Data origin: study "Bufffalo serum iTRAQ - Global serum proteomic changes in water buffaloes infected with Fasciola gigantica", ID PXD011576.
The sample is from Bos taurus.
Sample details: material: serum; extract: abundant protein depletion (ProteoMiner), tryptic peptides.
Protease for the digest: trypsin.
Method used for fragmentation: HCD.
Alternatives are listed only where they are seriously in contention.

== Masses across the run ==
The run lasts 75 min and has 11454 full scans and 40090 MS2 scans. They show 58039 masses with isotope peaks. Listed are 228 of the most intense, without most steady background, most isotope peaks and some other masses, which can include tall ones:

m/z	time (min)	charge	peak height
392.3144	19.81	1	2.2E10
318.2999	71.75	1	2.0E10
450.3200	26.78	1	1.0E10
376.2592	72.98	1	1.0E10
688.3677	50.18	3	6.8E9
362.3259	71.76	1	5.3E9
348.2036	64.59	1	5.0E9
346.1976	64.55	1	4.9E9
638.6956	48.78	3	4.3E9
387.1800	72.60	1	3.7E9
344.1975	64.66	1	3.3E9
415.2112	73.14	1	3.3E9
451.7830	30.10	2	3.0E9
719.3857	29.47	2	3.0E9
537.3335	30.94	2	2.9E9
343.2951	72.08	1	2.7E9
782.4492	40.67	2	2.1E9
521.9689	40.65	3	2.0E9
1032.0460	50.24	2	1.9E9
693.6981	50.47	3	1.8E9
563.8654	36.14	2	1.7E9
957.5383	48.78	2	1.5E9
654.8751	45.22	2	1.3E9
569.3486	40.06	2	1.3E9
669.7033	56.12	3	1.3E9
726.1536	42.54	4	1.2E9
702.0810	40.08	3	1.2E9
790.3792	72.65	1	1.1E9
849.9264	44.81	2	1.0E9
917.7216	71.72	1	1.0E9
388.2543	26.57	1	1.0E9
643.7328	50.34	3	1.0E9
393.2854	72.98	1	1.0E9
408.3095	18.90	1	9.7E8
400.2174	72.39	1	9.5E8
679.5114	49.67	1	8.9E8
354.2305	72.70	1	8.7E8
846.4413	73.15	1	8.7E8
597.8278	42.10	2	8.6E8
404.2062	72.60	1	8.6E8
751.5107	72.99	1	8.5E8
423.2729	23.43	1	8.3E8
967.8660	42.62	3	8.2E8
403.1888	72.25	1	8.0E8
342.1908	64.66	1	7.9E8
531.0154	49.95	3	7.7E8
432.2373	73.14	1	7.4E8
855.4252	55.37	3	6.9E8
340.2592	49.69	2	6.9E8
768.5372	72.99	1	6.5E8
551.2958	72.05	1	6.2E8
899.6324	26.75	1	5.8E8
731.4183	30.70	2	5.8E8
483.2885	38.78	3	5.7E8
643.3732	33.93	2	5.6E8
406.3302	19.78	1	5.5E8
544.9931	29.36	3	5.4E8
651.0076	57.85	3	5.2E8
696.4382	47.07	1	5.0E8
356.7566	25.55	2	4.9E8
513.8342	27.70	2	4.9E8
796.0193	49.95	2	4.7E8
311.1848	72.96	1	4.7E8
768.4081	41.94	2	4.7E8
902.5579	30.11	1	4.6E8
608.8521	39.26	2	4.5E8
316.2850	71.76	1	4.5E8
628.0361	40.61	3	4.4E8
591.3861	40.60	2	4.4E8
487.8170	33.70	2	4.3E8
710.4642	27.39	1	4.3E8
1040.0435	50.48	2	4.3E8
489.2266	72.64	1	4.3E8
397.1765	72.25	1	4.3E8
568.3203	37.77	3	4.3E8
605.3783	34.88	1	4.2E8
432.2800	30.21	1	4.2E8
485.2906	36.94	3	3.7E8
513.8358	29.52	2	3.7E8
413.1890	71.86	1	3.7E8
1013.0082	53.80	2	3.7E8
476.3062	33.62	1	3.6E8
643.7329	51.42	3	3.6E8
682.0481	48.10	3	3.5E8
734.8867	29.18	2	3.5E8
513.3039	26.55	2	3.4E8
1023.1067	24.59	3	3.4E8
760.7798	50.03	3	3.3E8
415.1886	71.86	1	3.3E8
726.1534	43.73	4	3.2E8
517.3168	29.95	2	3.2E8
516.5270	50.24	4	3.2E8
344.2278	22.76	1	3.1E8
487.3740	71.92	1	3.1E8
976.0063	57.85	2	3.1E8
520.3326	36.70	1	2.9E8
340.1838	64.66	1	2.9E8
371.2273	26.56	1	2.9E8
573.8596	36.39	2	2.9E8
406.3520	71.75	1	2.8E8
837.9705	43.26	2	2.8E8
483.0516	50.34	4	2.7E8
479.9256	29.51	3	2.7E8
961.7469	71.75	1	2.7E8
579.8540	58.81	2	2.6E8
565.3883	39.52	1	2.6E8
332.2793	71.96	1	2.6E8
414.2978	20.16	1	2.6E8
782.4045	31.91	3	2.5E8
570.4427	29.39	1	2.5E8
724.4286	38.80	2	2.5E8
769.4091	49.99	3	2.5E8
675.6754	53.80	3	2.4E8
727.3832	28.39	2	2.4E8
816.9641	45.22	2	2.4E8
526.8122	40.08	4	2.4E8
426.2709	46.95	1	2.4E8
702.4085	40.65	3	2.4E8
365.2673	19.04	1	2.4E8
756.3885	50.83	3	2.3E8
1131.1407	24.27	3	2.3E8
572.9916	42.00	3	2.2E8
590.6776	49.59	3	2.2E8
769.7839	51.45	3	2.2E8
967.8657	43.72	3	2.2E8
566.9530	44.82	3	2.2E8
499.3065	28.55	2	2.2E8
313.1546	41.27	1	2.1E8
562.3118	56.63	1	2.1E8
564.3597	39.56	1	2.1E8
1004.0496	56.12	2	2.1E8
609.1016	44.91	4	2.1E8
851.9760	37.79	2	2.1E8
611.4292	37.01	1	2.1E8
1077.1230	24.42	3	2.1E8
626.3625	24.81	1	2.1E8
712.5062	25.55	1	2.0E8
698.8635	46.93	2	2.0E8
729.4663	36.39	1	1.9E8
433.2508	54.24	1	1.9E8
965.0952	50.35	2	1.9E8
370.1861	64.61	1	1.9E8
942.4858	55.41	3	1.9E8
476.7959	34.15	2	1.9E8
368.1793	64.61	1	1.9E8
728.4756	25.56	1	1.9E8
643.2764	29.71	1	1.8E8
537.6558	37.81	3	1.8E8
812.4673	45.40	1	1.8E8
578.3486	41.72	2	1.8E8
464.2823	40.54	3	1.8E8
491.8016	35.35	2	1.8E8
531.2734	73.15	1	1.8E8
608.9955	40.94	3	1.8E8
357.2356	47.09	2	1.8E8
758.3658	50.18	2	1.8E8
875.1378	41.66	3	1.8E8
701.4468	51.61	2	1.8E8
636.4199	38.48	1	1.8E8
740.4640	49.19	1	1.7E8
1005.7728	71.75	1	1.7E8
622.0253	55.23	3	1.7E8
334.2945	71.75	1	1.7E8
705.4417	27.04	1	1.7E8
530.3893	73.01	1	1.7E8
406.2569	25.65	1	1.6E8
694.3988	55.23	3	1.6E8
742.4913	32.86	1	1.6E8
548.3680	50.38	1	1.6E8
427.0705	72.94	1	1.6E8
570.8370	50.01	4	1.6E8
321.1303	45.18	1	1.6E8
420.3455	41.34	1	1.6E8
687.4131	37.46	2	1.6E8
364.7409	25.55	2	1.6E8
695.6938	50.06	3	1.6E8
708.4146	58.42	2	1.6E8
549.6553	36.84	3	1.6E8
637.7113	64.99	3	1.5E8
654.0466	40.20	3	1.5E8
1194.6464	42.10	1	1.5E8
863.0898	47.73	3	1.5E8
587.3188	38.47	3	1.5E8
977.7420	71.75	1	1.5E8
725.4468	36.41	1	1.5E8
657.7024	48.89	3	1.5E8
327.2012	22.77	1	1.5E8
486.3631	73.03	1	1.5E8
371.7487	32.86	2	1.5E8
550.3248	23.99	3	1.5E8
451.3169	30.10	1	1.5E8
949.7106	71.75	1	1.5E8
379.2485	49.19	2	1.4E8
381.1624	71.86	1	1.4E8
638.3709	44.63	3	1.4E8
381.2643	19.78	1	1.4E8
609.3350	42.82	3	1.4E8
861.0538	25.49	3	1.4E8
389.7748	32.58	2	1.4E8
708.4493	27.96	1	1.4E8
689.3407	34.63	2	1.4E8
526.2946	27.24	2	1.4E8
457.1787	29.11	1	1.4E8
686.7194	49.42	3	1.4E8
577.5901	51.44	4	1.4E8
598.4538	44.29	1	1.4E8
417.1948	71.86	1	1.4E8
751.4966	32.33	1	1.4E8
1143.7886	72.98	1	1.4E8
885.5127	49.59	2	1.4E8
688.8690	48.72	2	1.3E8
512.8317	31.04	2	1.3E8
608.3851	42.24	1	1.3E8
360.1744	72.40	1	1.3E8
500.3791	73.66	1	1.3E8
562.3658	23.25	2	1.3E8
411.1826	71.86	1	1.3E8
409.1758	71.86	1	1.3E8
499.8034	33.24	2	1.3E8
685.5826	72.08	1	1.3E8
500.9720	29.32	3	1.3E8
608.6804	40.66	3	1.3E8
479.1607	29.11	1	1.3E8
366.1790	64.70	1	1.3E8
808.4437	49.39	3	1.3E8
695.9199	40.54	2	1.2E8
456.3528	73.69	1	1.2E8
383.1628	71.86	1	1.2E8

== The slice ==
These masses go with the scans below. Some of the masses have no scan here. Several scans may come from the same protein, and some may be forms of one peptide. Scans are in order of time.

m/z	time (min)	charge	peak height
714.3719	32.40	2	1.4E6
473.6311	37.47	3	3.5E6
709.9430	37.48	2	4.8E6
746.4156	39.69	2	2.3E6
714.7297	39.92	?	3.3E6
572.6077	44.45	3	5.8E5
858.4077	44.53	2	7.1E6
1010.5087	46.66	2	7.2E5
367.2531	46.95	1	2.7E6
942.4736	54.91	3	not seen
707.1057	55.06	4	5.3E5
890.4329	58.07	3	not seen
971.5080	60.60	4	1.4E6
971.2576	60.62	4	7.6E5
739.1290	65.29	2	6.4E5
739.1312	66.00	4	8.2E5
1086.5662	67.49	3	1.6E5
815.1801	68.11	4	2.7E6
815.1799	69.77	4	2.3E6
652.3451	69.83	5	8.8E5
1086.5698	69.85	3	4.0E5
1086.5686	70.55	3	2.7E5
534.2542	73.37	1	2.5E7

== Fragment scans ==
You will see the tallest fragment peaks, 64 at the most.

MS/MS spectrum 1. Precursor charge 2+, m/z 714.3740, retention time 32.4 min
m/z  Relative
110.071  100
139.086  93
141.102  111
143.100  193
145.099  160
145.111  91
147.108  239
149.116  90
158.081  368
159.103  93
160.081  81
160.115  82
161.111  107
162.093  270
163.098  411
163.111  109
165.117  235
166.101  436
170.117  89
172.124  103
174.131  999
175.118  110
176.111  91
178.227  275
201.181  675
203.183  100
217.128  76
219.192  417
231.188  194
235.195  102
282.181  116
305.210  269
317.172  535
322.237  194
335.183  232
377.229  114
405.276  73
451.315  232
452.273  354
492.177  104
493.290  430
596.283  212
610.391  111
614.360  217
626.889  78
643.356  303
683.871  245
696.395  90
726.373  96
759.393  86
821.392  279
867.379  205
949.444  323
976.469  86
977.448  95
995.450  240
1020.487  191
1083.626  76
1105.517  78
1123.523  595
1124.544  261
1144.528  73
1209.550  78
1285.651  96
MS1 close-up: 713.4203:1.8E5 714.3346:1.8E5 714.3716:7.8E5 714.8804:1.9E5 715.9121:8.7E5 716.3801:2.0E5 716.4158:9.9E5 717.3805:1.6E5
Top hit: [+304.2054]-FSYGGC[+58.0055]K[+304.2054]
Confidence: 0.90
Source protein: Protein AMBP (AMBP, P00978, Bos taurus)
Identified fragments: 305.210 cleaved tag | 451.315 y1 | 452.273 b1 | 726.373 y4 | 759.393 b4 | 976.469 y6

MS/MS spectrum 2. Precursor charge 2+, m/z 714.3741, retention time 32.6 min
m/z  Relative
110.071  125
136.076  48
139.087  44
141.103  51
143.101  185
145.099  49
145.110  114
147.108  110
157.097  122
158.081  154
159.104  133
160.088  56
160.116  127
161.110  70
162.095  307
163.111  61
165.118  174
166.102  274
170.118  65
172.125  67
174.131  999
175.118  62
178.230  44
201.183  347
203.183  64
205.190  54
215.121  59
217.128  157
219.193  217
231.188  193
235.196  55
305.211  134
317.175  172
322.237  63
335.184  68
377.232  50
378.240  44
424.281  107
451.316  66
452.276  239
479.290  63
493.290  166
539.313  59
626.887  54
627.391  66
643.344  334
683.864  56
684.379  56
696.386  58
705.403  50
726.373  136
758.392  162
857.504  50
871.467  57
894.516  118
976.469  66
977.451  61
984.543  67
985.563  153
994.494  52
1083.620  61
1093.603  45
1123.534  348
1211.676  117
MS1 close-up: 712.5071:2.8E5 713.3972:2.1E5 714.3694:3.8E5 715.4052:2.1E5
The same precursor as scan 1 and at about the same time. Shared peaks include scan 1's b1, y1, y4 and y6.
Top hit: [+304.2054]-FSYGGC[+58.0055]K[+304.2054]
Confidence: 0.90
Source protein: Protein AMBP (AMBP, P00978, Bos taurus)
Identified fragments: 136.076 imm. Y | 305.211 cleaved tag | 424.281 a1 | 451.316 y1 | 452.276 b1 | 539.313 b2 | 726.373 y4 | 976.469 y6

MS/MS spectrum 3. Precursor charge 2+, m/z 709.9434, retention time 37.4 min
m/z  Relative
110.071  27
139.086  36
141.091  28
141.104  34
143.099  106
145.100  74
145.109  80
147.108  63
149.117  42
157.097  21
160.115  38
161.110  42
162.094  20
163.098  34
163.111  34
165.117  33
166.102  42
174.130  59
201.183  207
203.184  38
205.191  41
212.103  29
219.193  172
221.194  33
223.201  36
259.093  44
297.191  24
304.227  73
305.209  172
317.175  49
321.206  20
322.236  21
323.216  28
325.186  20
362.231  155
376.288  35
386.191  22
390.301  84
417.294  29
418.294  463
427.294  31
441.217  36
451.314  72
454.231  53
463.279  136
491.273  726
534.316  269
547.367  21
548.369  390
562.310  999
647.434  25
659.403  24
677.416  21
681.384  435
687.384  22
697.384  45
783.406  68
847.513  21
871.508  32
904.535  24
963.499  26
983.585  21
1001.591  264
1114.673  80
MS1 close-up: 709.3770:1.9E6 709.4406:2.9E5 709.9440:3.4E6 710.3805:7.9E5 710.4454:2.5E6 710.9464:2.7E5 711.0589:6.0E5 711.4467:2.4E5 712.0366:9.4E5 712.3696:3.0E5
Top hit: (+304.21)-LPGGLEPK(+304.21)
Confidence: 0.98
Source protein: Insulin-like growth factor-binding protein 4 (IGFBP4, Q05716, Bos taurus)
Identified fragments: 212.103 int. PGG | 305.209 cleaved tag | 325.186 int. PGGL | 390.301 a1 | 418.294 b1 | 451.314 y1 | 548.369 y2 | 659.403 y3-18 | 677.416 y3 | 847.513 y5 | 871.508 b6 | 904.535 y6 | 983.585 y7-18 | 1001.591 y7

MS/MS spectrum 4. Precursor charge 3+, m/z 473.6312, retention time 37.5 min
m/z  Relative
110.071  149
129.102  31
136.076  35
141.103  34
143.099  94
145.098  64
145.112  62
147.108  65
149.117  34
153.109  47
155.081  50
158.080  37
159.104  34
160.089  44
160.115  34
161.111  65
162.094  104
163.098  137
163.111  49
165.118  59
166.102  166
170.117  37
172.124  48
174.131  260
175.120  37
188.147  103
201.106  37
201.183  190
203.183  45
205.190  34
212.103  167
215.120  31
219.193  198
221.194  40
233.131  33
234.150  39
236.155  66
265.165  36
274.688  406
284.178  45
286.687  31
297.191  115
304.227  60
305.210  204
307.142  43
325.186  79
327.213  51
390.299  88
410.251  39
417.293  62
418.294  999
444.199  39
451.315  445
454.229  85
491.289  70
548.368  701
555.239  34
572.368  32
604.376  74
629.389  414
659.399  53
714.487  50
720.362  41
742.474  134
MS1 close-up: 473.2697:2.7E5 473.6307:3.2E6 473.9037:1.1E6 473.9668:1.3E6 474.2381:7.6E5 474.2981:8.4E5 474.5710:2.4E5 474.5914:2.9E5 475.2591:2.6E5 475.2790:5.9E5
Same neutral mass as scan 3, at another charge and at about the same time. The peaks in common include that scan's b1, y1 and y2.
Top hit: (+304.21)-LPGGLEPK(+304.21)
Confidence: 0.99
Source protein: Insulin-like growth factor-binding protein 4 (IGFBP4, Q05716, Bos taurus)
Identified fragments: 155.081 int. PG | 212.103 int. PGG | 274.688 y2^2 | 305.210 cleaved tag | 325.186 int. PGGL | 390.299 a1 | 418.294 b1 | 451.315 y1 | 454.229 int. PGGLE | 548.368 y2 | 572.368 b3 | 629.389 b4 | 659.399 y3-18 | 742.474 b5

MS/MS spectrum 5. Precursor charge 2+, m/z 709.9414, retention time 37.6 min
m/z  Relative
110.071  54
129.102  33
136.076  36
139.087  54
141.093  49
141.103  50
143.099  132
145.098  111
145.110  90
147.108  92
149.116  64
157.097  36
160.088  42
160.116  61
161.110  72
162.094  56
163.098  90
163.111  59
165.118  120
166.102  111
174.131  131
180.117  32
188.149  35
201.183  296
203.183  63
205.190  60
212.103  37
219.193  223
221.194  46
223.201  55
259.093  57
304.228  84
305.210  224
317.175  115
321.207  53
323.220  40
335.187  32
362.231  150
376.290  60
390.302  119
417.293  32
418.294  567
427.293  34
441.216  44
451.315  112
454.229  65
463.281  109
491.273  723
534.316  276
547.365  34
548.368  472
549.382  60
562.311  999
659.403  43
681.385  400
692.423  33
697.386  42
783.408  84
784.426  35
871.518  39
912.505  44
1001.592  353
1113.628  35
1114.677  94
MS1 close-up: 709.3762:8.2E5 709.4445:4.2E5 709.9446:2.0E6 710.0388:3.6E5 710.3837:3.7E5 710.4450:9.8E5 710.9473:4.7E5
Same neutral mass as scan 4, in a different charge state and at about the same time. Shared peaks include scan 4's b1, y1 and y2.
Top hit: (+304.21)-LPGGLEPK(+304.21)
Confidence: 0.90
Source protein: Insulin-like growth factor-binding protein 4 (IGFBP4, Q05716, Bos taurus)
Identified fragments: 212.103 int. PGG | 305.210 cleaved tag | 390.302 a1 | 418.294 b1 | 451.315 y1 | 454.229 int. PGGLE | 548.368 y2 | 659.403 y3-18 | 871.518 b6 | 1001.592 y7

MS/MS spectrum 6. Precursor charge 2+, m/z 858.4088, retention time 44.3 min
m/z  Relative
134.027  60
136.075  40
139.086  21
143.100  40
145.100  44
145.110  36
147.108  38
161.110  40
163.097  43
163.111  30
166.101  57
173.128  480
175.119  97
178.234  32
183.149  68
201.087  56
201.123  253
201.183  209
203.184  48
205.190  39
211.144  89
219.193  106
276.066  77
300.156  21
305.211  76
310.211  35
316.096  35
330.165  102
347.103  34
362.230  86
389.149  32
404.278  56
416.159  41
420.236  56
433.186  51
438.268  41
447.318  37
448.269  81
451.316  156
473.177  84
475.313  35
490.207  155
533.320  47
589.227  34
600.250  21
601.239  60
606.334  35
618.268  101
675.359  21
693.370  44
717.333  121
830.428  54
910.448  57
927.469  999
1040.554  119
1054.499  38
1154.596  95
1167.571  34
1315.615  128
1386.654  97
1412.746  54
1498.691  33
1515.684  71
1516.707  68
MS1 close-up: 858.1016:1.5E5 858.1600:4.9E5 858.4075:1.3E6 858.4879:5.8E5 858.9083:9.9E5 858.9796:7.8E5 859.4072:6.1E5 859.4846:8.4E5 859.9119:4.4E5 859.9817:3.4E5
Top hit: TVEAC[+58.0055]NLPIVQGPC[+58.0055]R
Confidence: 0.90
Source protein: Protein AMBP (AMBP, P00978, Bos taurus)
Identified fragments: 173.128 a2 | 175.119 y1 | 183.149 int. LP-28 | 201.087 int. EA | 201.123 b2 | 211.144 int. LP | 276.066 int. C[+58.0055]N | 300.156 int. VEA | 310.211 int. PIV | 316.096 int. GPC[+58.0055] | 330.165 b3 | 347.103 int. AC[+58.0055]N | 389.149 int. C[+58.0055]NL | 416.159 y3-17 | 433.186 y3 | 438.268 int. NLPI | 473.177 y4-17 | 490.207 y4 | 601.239 y5-17 | 618.268 y5 | 717.333 y6 | 910.448 y8-17 | 927.469 y8 | 1040.554 y9 | 1154.596 y10 | 1315.615 y11 | 1386.654 y12 | 1515.684 y13

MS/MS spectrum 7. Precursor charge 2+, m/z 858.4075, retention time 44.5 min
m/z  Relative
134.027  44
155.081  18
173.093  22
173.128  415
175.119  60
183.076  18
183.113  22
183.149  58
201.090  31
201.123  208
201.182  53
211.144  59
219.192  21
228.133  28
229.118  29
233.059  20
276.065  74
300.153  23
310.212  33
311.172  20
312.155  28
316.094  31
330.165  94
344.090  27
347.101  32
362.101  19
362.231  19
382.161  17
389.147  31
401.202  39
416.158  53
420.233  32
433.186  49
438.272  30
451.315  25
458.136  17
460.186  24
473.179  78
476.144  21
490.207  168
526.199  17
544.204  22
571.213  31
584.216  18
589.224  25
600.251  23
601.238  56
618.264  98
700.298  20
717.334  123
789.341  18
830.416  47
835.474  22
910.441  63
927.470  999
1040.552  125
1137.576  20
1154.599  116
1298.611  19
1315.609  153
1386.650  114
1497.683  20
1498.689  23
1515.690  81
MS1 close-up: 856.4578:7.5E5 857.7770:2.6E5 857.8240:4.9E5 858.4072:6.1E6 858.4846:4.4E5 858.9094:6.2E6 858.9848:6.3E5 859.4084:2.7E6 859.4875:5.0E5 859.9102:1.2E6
The same precursor as scan 6 and at about the same time. The peaks in common include that scan's y5, y6, y8, y9, y10, y11, y12 and y13.
Top hit: TVEAC[+58.0055]NLPIVQGPC[+58.0055]R
Confidence: 0.90
Source protein: Protein AMBP (AMBP, P00978, Bos taurus)
Identified fragments: 155.081 int. GP | 173.128 a2 | 175.119 y1 | 183.113 b2-18 | 183.149 int. LP-28 | 201.123 b2 | 211.144 int. LP | 228.133 int. NL | 229.118 int. VE | 233.059 int. AC[+58.0055] | 276.065 int. C[+58.0055]N | 300.153 int. VEA | 310.212 int. PIV | 312.155 b3-18 | 316.094 int. GPC[+58.0055] | 330.165 b3 | 344.090 int. EAC[+58.0055]-18 | 347.101 int. AC[+58.0055]N | 362.101 int. EAC[+58.0055] | 389.147 int. C[+58.0055]NL | 401.202 b4 | 416.158 y3-17 | 433.186 y3 | 438.272 int. NLPI | 460.186 int. AC[+58.0055]NL | 473.179 y4-17 | 476.144 int. EAC[+58.0055]N | 490.207 y4 | 544.204 b5-18 | 601.238 y5-17 | 618.264 y5 | 717.334 y6 | 789.341 b7 | 830.416 y7 | 910.441 y8-17 | 927.470 y8 | 1040.552 y9 | 1137.576 y10-17 | 1154.599 y10 | 1315.609 y11 | 1386.650 y12 | 1497.683 y13-18 | 1498.689 y13-18+i | 1515.690 y13

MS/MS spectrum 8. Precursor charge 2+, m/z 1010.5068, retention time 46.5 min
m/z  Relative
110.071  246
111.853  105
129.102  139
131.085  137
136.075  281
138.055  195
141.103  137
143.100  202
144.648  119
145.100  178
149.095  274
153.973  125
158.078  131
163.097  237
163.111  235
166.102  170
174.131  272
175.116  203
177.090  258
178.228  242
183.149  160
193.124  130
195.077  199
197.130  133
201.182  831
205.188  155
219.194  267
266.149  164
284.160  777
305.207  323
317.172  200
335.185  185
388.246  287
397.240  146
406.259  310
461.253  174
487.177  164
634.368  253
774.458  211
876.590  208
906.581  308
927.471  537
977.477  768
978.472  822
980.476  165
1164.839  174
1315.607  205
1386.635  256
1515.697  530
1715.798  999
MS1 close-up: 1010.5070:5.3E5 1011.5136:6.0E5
Compared with scan 6, this peptide measures about 304.20 Da heavier. Shared peaks include scan 6's y1, y8, y11, y12 and y13. Moved by the same mass: that scan's b3 to 634.368.
Top hit: [+304.2054]-TVEAC[+58.0055]NLPIVQGPC[+58.0055]R
Confidence: 0.85
Source protein: Protein AMBP (AMBP, P00978, Bos taurus)
Identified fragments: 175.116 y1 | 406.259 b1 | 634.368 b3 | 927.471 y8 | 980.476 b6 | 1315.607 y11 | 1386.635 y12 | 1515.697 y13

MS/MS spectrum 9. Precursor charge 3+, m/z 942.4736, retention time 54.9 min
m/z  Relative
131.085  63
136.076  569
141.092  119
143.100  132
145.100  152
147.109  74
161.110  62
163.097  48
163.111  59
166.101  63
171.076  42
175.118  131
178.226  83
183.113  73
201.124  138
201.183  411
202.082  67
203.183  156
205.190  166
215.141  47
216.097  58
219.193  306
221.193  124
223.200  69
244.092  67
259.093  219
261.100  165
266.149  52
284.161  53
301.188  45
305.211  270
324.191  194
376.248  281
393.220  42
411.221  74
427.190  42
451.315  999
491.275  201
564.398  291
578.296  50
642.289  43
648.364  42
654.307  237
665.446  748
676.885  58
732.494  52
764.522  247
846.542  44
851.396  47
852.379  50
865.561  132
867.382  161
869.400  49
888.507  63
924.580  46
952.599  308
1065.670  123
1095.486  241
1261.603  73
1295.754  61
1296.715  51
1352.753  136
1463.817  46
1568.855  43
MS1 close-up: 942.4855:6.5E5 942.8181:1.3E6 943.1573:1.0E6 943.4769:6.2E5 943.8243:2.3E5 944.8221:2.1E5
Top hit: [+304.2054]-ADSC[+58.0055]QLDYSQGPC[+58.0055]LGLFK[+304.2054]R
Confidence: 0.90
Source protein: Protein AMBP (AMBP, P00978, Bos taurus)
Identified fragments: 136.076 imm. Y | 175.118 y1 | 305.211 cleaved tag | 376.248 b1 | 491.275 b2 | 578.296 b3 | 648.364 y8^2 | 676.885 y9^2 | 867.382 b5 | 924.580 y5 | 1095.486 b7 | 1295.754 y8 | 1352.753 y9 | 1463.817 y10-17

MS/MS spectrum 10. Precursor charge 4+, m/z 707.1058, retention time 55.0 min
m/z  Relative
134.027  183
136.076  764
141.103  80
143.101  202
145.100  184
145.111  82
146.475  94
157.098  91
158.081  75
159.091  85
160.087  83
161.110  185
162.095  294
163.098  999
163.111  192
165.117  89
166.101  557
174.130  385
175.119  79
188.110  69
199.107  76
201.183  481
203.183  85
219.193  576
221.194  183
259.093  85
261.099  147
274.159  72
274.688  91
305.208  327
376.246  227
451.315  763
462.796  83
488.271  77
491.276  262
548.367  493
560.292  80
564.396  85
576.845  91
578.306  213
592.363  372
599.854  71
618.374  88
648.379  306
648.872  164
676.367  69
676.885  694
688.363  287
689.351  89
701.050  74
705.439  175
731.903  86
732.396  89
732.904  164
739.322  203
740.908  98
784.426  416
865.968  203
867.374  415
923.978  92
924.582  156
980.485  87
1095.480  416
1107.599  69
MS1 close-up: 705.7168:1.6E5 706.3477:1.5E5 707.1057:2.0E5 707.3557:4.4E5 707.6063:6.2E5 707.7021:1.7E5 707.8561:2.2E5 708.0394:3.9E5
The same neutral mass as scan 9, in a different charge state and at about the same time. The peaks in common include scan 9's b2, b3, b5, b7, y1, y5, y8^2 and y9^2.
Top hit: [+304.2054]-ADSC[+58.0055]QLDYSQGPC[+58.0055]LGLFK[+304.2054]R
Confidence: 0.90
Source protein: Protein AMBP (AMBP, P00978, Bos taurus)
Identified fragments: 136.076 imm. Y | 175.119 y1 | 376.246 b1 | 462.796 y5^2 | 491.276 b2 | 560.292 b3-18 | 578.306 b3 | 599.854 y7^2 | 648.379 y8^2 | 676.885 y9^2 | 732.396 y10-17^2 | 739.322 b4 | 740.908 y10^2 | 784.426 y11^2 | 865.968 y12^2 | 867.374 b5 | 924.582 y5 | 980.485 b6 | 1095.480 b7

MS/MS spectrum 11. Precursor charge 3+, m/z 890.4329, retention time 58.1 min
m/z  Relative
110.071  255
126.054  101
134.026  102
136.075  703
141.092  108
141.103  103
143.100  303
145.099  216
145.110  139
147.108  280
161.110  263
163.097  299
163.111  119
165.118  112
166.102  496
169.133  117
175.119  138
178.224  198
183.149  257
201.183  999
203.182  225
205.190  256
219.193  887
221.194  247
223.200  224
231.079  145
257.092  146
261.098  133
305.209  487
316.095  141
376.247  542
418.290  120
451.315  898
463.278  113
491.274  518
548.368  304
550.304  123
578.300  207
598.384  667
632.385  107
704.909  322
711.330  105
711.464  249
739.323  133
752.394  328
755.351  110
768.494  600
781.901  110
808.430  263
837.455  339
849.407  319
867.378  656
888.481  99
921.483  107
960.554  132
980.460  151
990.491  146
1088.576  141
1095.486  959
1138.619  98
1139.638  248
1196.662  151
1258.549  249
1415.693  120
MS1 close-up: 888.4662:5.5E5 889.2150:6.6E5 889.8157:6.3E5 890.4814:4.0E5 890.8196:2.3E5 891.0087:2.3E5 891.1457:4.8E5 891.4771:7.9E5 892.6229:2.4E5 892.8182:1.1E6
Compared with scan 10, this peptide measures about 156.12 Da lighter. Shared peaks include scan 10's b1, b2, b3, b4, b5 and b7.
Top hit: [+304.2054]-ADSC[+58.0055]QLDYSQGPC[+58.0055]LGLFK[+304.2054]
Confidence: 0.90
Source protein: Protein AMBP (AMBP, P00978, Bos taurus)
Identified fragments: 136.075 imm. Y | 305.209 cleaved tag | 316.095 int. GPC[+58.0055] | 376.247 b1 | 451.315 y1 | 463.278 a2 | 491.274 b2 | 550.304 a3 | 578.300 b3 | 598.384 y2 | 711.464 y3 | 739.323 b4 | 768.494 y4 | 867.378 b5 | 980.460 b6 | 1095.486 b7 | 1139.638 y7 | 1196.662 y8 | 1258.549 b8

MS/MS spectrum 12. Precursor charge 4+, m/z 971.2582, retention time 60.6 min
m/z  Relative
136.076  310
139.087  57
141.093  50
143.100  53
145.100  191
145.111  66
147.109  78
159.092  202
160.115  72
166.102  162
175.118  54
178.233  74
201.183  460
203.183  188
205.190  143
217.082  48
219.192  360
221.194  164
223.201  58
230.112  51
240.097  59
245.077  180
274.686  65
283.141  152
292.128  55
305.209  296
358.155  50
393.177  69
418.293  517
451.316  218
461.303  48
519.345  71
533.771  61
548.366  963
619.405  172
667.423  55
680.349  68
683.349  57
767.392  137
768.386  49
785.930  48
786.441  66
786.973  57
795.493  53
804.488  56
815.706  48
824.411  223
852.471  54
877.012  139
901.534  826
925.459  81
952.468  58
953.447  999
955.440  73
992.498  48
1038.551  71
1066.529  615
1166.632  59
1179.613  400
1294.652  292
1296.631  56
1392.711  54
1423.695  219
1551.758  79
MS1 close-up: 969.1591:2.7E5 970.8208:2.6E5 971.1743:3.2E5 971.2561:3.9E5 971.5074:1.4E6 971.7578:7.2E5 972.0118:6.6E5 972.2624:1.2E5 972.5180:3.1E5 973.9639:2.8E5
Top hit: [+304.2054]-ITC[+58.0055]SGELLDEQYTQWYQQK[+304.2054]PGQAPK[+304.2054]
Confidence: 0.90
Source protein: Ig-like domain-containing protein (A0ABI0P604, Bos taurus)
Identified fragments: 136.076 imm. Y | 159.092 imm. W | 217.082 int. DE-28 | 230.112 int. TQ | 245.077 int. DE | 274.686 y2^2 | 283.141 int. PGQ | 292.128 int. QY | 305.209 cleaved tag | 393.177 int. QYT | 418.293 b1 | 451.316 y1 | 519.345 b2 | 548.366 y2 | 619.405 y3 | 667.423 y7^2 | 680.349 b3 | 767.392 b4 | 786.973 y9-17^2 | 795.493 y9^2 | 804.488 y5 | 824.411 b5 | 877.012 y10^2 | 901.534 y6 | 925.459 a6 | 953.447 b6 | 1066.529 b7 | 1179.613 b8 | 1294.652 b9 | 1423.695 b10 | 1551.758 b11

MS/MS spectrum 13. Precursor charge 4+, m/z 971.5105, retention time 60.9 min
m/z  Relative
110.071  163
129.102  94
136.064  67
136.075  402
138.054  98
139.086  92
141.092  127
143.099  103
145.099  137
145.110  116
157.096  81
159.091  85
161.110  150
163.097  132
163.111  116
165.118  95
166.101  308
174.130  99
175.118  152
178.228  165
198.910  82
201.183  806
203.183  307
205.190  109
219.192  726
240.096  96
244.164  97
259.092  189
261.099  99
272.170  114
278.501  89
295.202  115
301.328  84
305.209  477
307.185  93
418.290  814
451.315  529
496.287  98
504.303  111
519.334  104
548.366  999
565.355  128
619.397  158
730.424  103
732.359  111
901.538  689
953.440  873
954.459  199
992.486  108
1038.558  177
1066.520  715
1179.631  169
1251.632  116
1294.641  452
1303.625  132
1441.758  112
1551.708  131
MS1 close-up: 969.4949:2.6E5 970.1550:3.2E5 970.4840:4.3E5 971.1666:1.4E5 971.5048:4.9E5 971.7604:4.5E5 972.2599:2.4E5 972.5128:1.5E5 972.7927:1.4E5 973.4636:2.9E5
Top hit: [+304.2054]-ITC[+58.0055]SGELLDEQYTQWYQQK[+304.2054]PGQAPK[+304.2054] isolated at M+1
Confidence: 0.85
Source protein: Ig-like domain-containing protein (A0ABI0P604, Bos taurus)
Identified fragments: 136.075 imm. Y | 159.091 imm. W | 305.209 cleaved tag | 418.290 b1 | 451.315 y1 | 519.334 b2 | 548.366 y2 | 619.397 y3 | 730.424 y4-17 | 901.538 y6 | 953.440 b6 | 1066.520 b7 | 1179.631 b8 | 1294.641 b9 | 1551.708 b11

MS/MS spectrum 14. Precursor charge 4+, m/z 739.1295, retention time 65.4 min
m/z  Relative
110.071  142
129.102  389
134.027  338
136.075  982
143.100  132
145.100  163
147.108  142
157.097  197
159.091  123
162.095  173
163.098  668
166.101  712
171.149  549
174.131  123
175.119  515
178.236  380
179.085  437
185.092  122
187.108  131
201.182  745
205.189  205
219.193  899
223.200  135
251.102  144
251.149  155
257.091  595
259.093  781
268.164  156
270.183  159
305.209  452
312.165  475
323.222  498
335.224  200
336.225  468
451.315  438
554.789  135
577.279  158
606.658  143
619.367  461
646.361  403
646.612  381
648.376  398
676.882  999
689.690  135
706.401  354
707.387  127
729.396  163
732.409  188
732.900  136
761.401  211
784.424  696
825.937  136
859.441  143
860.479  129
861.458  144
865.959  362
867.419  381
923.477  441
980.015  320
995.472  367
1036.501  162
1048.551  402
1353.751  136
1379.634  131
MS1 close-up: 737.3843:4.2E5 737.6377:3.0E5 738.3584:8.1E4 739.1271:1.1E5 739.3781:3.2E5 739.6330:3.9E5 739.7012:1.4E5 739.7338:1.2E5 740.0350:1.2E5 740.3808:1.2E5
Against scan 9, this peptide measures about 128.09 Da heavier. The peaks in common include scan 9's y1, y8^2 and y9^2. Moved by the same mass: that scan's b2 to 619.367 (b3 here), b3 to 706.401 (b4 here), b5 to 995.472 (b6 here).
Top hit: K[+304.2054]ADSC[+58.0055]QLDYSQGPC[+58.0055]LGLFK[+304.2054]R
Confidence: 0.90
Source protein: Protein AMBP (AMBP, P00978, Bos taurus)
Identified fragments: 136.075 imm. Y | 175.119 y1 | 305.209 cleaved tag | 554.789 b7^2 | 619.367 b3 | 648.376 y8^2 | 676.882 y9^2 | 706.401 b4 | 732.409 y10-17^2 | 784.424 y11^2 | 865.959 y12^2 | 867.419 b5 | 923.477 y13^2 | 980.015 y14^2 | 995.472 b6

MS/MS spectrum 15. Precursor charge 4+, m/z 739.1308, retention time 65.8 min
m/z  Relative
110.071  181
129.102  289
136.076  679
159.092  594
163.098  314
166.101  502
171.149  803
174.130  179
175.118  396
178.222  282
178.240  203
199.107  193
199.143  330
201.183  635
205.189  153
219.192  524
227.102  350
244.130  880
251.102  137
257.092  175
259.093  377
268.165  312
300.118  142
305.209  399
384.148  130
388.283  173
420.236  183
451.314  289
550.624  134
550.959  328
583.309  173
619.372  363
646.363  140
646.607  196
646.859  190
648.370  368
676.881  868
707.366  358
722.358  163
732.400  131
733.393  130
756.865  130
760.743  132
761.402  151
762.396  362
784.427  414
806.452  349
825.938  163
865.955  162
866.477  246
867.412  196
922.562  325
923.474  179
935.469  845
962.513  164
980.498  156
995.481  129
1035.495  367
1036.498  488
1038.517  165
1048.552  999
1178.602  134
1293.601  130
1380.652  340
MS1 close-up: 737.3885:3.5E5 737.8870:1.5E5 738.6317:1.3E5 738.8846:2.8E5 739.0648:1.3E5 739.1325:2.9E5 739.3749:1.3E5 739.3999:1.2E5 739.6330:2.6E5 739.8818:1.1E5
Same precursor as scan 14 and at about the same time. Recurring here: that scan's b5, b6, y1, y8^2, y9^2, y11^2, y12^2 and y13^2.
Top hit: K[+304.2054]ADSC[+58.0055]QLDYSQGPC[+58.0055]LGLFK[+304.2054]R
Confidence: 0.90
Source protein: Protein AMBP (AMBP, P00978, Bos taurus)
Identified fragments: 136.076 imm. Y | 175.118 y1 | 305.209 cleaved tag | 619.372 b3 | 648.370 y8^2 | 676.881 y9^2 | 732.400 y10-17^2 | 784.427 y11^2 | 865.955 y12^2 | 867.412 b5 | 923.474 y13^2 | 995.481 b6

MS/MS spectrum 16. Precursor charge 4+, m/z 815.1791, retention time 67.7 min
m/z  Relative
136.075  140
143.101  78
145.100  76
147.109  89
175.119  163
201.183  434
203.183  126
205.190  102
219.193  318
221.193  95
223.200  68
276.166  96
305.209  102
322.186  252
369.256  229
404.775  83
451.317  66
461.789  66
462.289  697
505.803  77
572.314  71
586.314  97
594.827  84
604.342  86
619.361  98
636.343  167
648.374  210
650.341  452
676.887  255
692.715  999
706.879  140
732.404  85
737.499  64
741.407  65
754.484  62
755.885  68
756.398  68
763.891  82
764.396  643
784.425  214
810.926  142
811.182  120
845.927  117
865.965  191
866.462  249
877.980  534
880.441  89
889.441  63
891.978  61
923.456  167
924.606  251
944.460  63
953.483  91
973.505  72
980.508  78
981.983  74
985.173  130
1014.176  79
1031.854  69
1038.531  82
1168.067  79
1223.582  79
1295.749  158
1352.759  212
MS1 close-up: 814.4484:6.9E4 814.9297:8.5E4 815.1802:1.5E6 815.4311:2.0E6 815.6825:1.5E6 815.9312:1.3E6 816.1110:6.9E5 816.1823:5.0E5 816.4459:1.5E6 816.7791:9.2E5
Compared with scan 15, this peptide measures about 304.19 Da heavier. Recurring here: scan 15's y1, y8^2, y9^2, y11^2 and y12^2.
Top hit: [+304.2054]-K[+304.2054]ADSC[+58.0055]QLDYSQGPC[+58.0055]LGLFK[+304.2054]R
Confidence: 0.90
Source protein: Protein AMBP (AMBP, P00978, Bos taurus)
Identified fragments: 136.075 imm. Y | 175.119 y1 | 305.209 cleaved tag | 369.256 b1^2 | 404.775 b2^2 | 462.289 b3^2 | 505.803 b4^2 | 586.314 b5^2 | 648.374 y8^2 | 650.341 b6^2 | 676.887 y9^2 | 706.879 b7^2 | 732.404 y10-17^2 | 737.499 b1 | 754.484 y3 | 755.885 b8-17^2 | 764.396 b8^2 | 784.425 y11^2 | 810.926 parent-17^4 | 811.182 parent-17^4+i | 845.927 b9^2 | 865.965 y12^2 | 866.462 y12^2+i | 880.441 b10-18^2 | 889.441 b10^2 | 924.606 y5 | 944.460 b11-18^2 | 953.483 b11^2 | 981.983 b12^2 | 1168.067 y17^2 | 1295.749 y8 | 1352.759 y9

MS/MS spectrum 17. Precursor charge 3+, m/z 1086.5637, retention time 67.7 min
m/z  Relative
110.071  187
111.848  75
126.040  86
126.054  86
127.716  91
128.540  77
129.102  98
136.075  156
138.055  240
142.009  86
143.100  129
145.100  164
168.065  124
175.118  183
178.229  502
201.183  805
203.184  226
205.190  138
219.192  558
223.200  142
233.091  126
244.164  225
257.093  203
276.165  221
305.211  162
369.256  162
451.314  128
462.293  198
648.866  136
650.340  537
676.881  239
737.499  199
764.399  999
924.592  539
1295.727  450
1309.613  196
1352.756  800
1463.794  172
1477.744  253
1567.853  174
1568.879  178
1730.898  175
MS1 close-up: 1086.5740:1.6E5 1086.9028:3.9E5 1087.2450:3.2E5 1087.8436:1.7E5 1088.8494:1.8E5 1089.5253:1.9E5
Same neutral mass as scan 16, at another charge and at about the same time. Shared peaks include scan 16's b3^2, b6^2, b8^2, y1, y5, y8, y9 and y9^2.
Top hit: [+304.2054]-K[+304.2054]ADSC[+58.0055]QLDYSQGPC[+58.0055]LGLFK[+304.2054]R
Confidence: 0.90
Source protein: Protein AMBP (AMBP, P00978, Bos taurus)
Identified fragments: 136.075 imm. Y | 175.118 y1 | 305.211 cleaved tag | 369.256 b1^2 | 462.293 b3^2 | 650.340 b6^2 | 676.881 y9^2 | 737.499 b1 | 764.399 b8^2 | 924.592 y5 | 1295.727 y8 | 1352.756 y9 | 1463.794 y10-17 | 1567.853 y11 | 1730.898 y12

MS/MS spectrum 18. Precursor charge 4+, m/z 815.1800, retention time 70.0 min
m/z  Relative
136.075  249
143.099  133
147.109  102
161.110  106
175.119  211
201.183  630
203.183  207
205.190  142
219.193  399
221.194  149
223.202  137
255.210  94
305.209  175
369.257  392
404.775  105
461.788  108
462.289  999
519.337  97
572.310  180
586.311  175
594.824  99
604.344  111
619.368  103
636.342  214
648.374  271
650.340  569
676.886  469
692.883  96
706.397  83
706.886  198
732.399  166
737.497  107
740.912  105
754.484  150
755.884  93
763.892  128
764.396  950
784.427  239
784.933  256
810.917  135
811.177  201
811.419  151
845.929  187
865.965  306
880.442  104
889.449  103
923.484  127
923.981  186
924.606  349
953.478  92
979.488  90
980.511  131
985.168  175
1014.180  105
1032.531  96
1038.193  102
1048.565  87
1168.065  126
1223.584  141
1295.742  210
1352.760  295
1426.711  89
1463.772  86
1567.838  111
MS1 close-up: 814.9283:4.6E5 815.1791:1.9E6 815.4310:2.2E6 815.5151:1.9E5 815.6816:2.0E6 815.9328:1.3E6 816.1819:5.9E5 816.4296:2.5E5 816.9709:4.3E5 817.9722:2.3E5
The same precursor as scan 16, but 2 min later. Recurring here: scan 16's y5, y8, y8^2, y9, y9^2, y11^2, y12^2 and y17^2.
Top hit: [+304.2054]-K[+304.2054]ADSC[+58.0055]QLDYSQGPC[+58.0055]LGLFK[+304.2054]R
Confidence: 0.90
Source protein: Protein AMBP (AMBP, P00978, Bos taurus)
Identified fragments: 136.075 imm. Y | 175.119 y1 | 305.209 cleaved tag | 369.257 b1^2 | 404.775 b2^2 | 462.289 b3^2 | 519.337 y6^2 | 586.311 b5^2 | 648.374 y8^2 | 650.340 b6^2 | 676.886 y9^2 | 706.886 b7^2 | 732.399 y10-17^2 | 740.912 y10^2 | 754.484 y3 | 755.884 b8-17^2 | 764.396 b8^2 | 784.427 y11^2 | 784.933 y11^2+i | 810.917 parent-17^4 | 845.929 b9^2 | 865.965 y12^2 | 880.442 b10-18^2 | 889.449 b10^2 | 923.484 y13^2 | 923.981 y13^2+i | 924.606 y5 | 953.478 b11^2 | 1168.065 y17^2 | 1295.742 y8 | 1352.760 y9 | 1463.772 y10-17 | 1567.838 y11

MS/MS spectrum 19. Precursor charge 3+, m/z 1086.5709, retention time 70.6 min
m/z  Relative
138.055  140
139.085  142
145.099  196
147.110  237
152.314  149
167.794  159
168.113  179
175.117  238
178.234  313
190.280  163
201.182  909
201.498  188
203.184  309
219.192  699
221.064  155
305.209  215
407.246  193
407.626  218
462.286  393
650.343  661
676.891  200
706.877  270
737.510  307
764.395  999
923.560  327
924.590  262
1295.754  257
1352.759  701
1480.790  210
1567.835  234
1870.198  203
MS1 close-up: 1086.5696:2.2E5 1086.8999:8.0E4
The same neutral mass as scan 18, at another charge. Shared peaks include that scan's b7^2, b8^2, y1, y5, y8, y9, y9^2 and y11.
Top hit: [+304.2054]-K[+304.2054]ADSC[+58.0055]QLDYSQGPC[+58.0055]LGLFK[+304.2054]R
Confidence: 0.90
Source protein: Protein AMBP (AMBP, P00978, Bos taurus)
Identified fragments: 175.117 y1 | 305.209 cleaved tag | 462.286 b3^2 | 650.343 b6^2 | 676.891 y9^2 | 706.877 b7^2 | 737.510 b1 | 764.395 b8^2 | 923.560 b3 | 924.590 y5 | 1295.754 y8 | 1352.759 y9 | 1480.790 y10 | 1567.835 y11

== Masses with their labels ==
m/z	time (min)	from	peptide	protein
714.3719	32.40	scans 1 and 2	[+304.2054]-FSYGGC[+58.0055]K[+304.2054]	AMBP
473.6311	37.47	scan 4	(+304.21)-LPGGLEPK(+304.21)	IGFBP4
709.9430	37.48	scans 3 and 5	(+304.21)-LPGGLEPK(+304.21)	IGFBP4
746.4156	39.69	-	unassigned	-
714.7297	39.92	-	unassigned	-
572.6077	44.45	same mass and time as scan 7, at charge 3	TVEAC[+58.0055]NLPIVQGPC[+58.0055]R	AMBP
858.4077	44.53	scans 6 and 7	TVEAC[+58.0055]NLPIVQGPC[+58.0055]R	AMBP
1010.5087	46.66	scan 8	[+304.2054]-TVEAC[+58.0055]NLPIVQGPC[+58.0055]R	AMBP
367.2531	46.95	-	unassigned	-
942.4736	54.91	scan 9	[+304.2054]-ADSC[+58.0055]QLDYSQGPC[+58.0055]LGLFK[+304.2054]R	AMBP
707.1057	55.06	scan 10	[+304.2054]-ADSC[+58.0055]QLDYSQGPC[+58.0055]LGLFK[+304.2054]R	AMBP
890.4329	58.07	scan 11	[+304.2054]-ADSC[+58.0055]QLDYSQGPC[+58.0055]LGLFK[+304.2054]	AMBP
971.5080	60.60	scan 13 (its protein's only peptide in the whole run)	[+304.2054]-ITC[+58.0055]SGELLDEQYTQWYQQK[+304.2054]PGQAPK[+304.2054] isolated at M+1	Ig-like domain-containing protein (A0ABI0P604) (rests on one peptide)
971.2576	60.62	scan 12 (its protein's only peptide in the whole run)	[+304.2054]-ITC[+58.0055]SGELLDEQYTQWYQQK[+304.2054]PGQAPK[+304.2054]	Ig-like domain-containing protein (A0ABI0P604) (rests on one peptide)
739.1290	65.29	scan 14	K[+304.2054]ADSC[+58.0055]QLDYSQGPC[+58.0055]LGLFK[+304.2054]R	AMBP
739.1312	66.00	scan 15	K[+304.2054]ADSC[+58.0055]QLDYSQGPC[+58.0055]LGLFK[+304.2054]R	AMBP
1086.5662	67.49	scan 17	[+304.2054]-K[+304.2054]ADSC[+58.0055]QLDYSQGPC[+58.0055]LGLFK[+304.2054]R	AMBP
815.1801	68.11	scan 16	[+304.2054]-K[+304.2054]ADSC[+58.0055]QLDYSQGPC[+58.0055]LGLFK[+304.2054]R	AMBP
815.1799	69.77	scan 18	[+304.2054]-K[+304.2054]ADSC[+58.0055]QLDYSQGPC[+58.0055]LGLFK[+304.2054]R	AMBP
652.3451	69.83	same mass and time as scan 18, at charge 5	[+304.2054]-K[+304.2054]ADSC[+58.0055]QLDYSQGPC[+58.0055]LGLFK[+304.2054]R	AMBP
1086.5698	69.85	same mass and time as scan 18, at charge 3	[+304.2054]-K[+304.2054]ADSC[+58.0055]QLDYSQGPC[+58.0055]LGLFK[+304.2054]R	AMBP
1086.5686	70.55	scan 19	[+304.2054]-K[+304.2054]ADSC[+58.0055]QLDYSQGPC[+58.0055]LGLFK[+304.2054]R	AMBP
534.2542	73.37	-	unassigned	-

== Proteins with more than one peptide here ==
- Scans 1, 2, 6, 7, 8, 9, 10, 11, 14, 15, 16, 17, 18 and 19: 5 peptides of Protein AMBP (AMBP, P00978, Bos taurus). These scans cover residues 227-246, 283-297 and 315-321 of its 352 residues.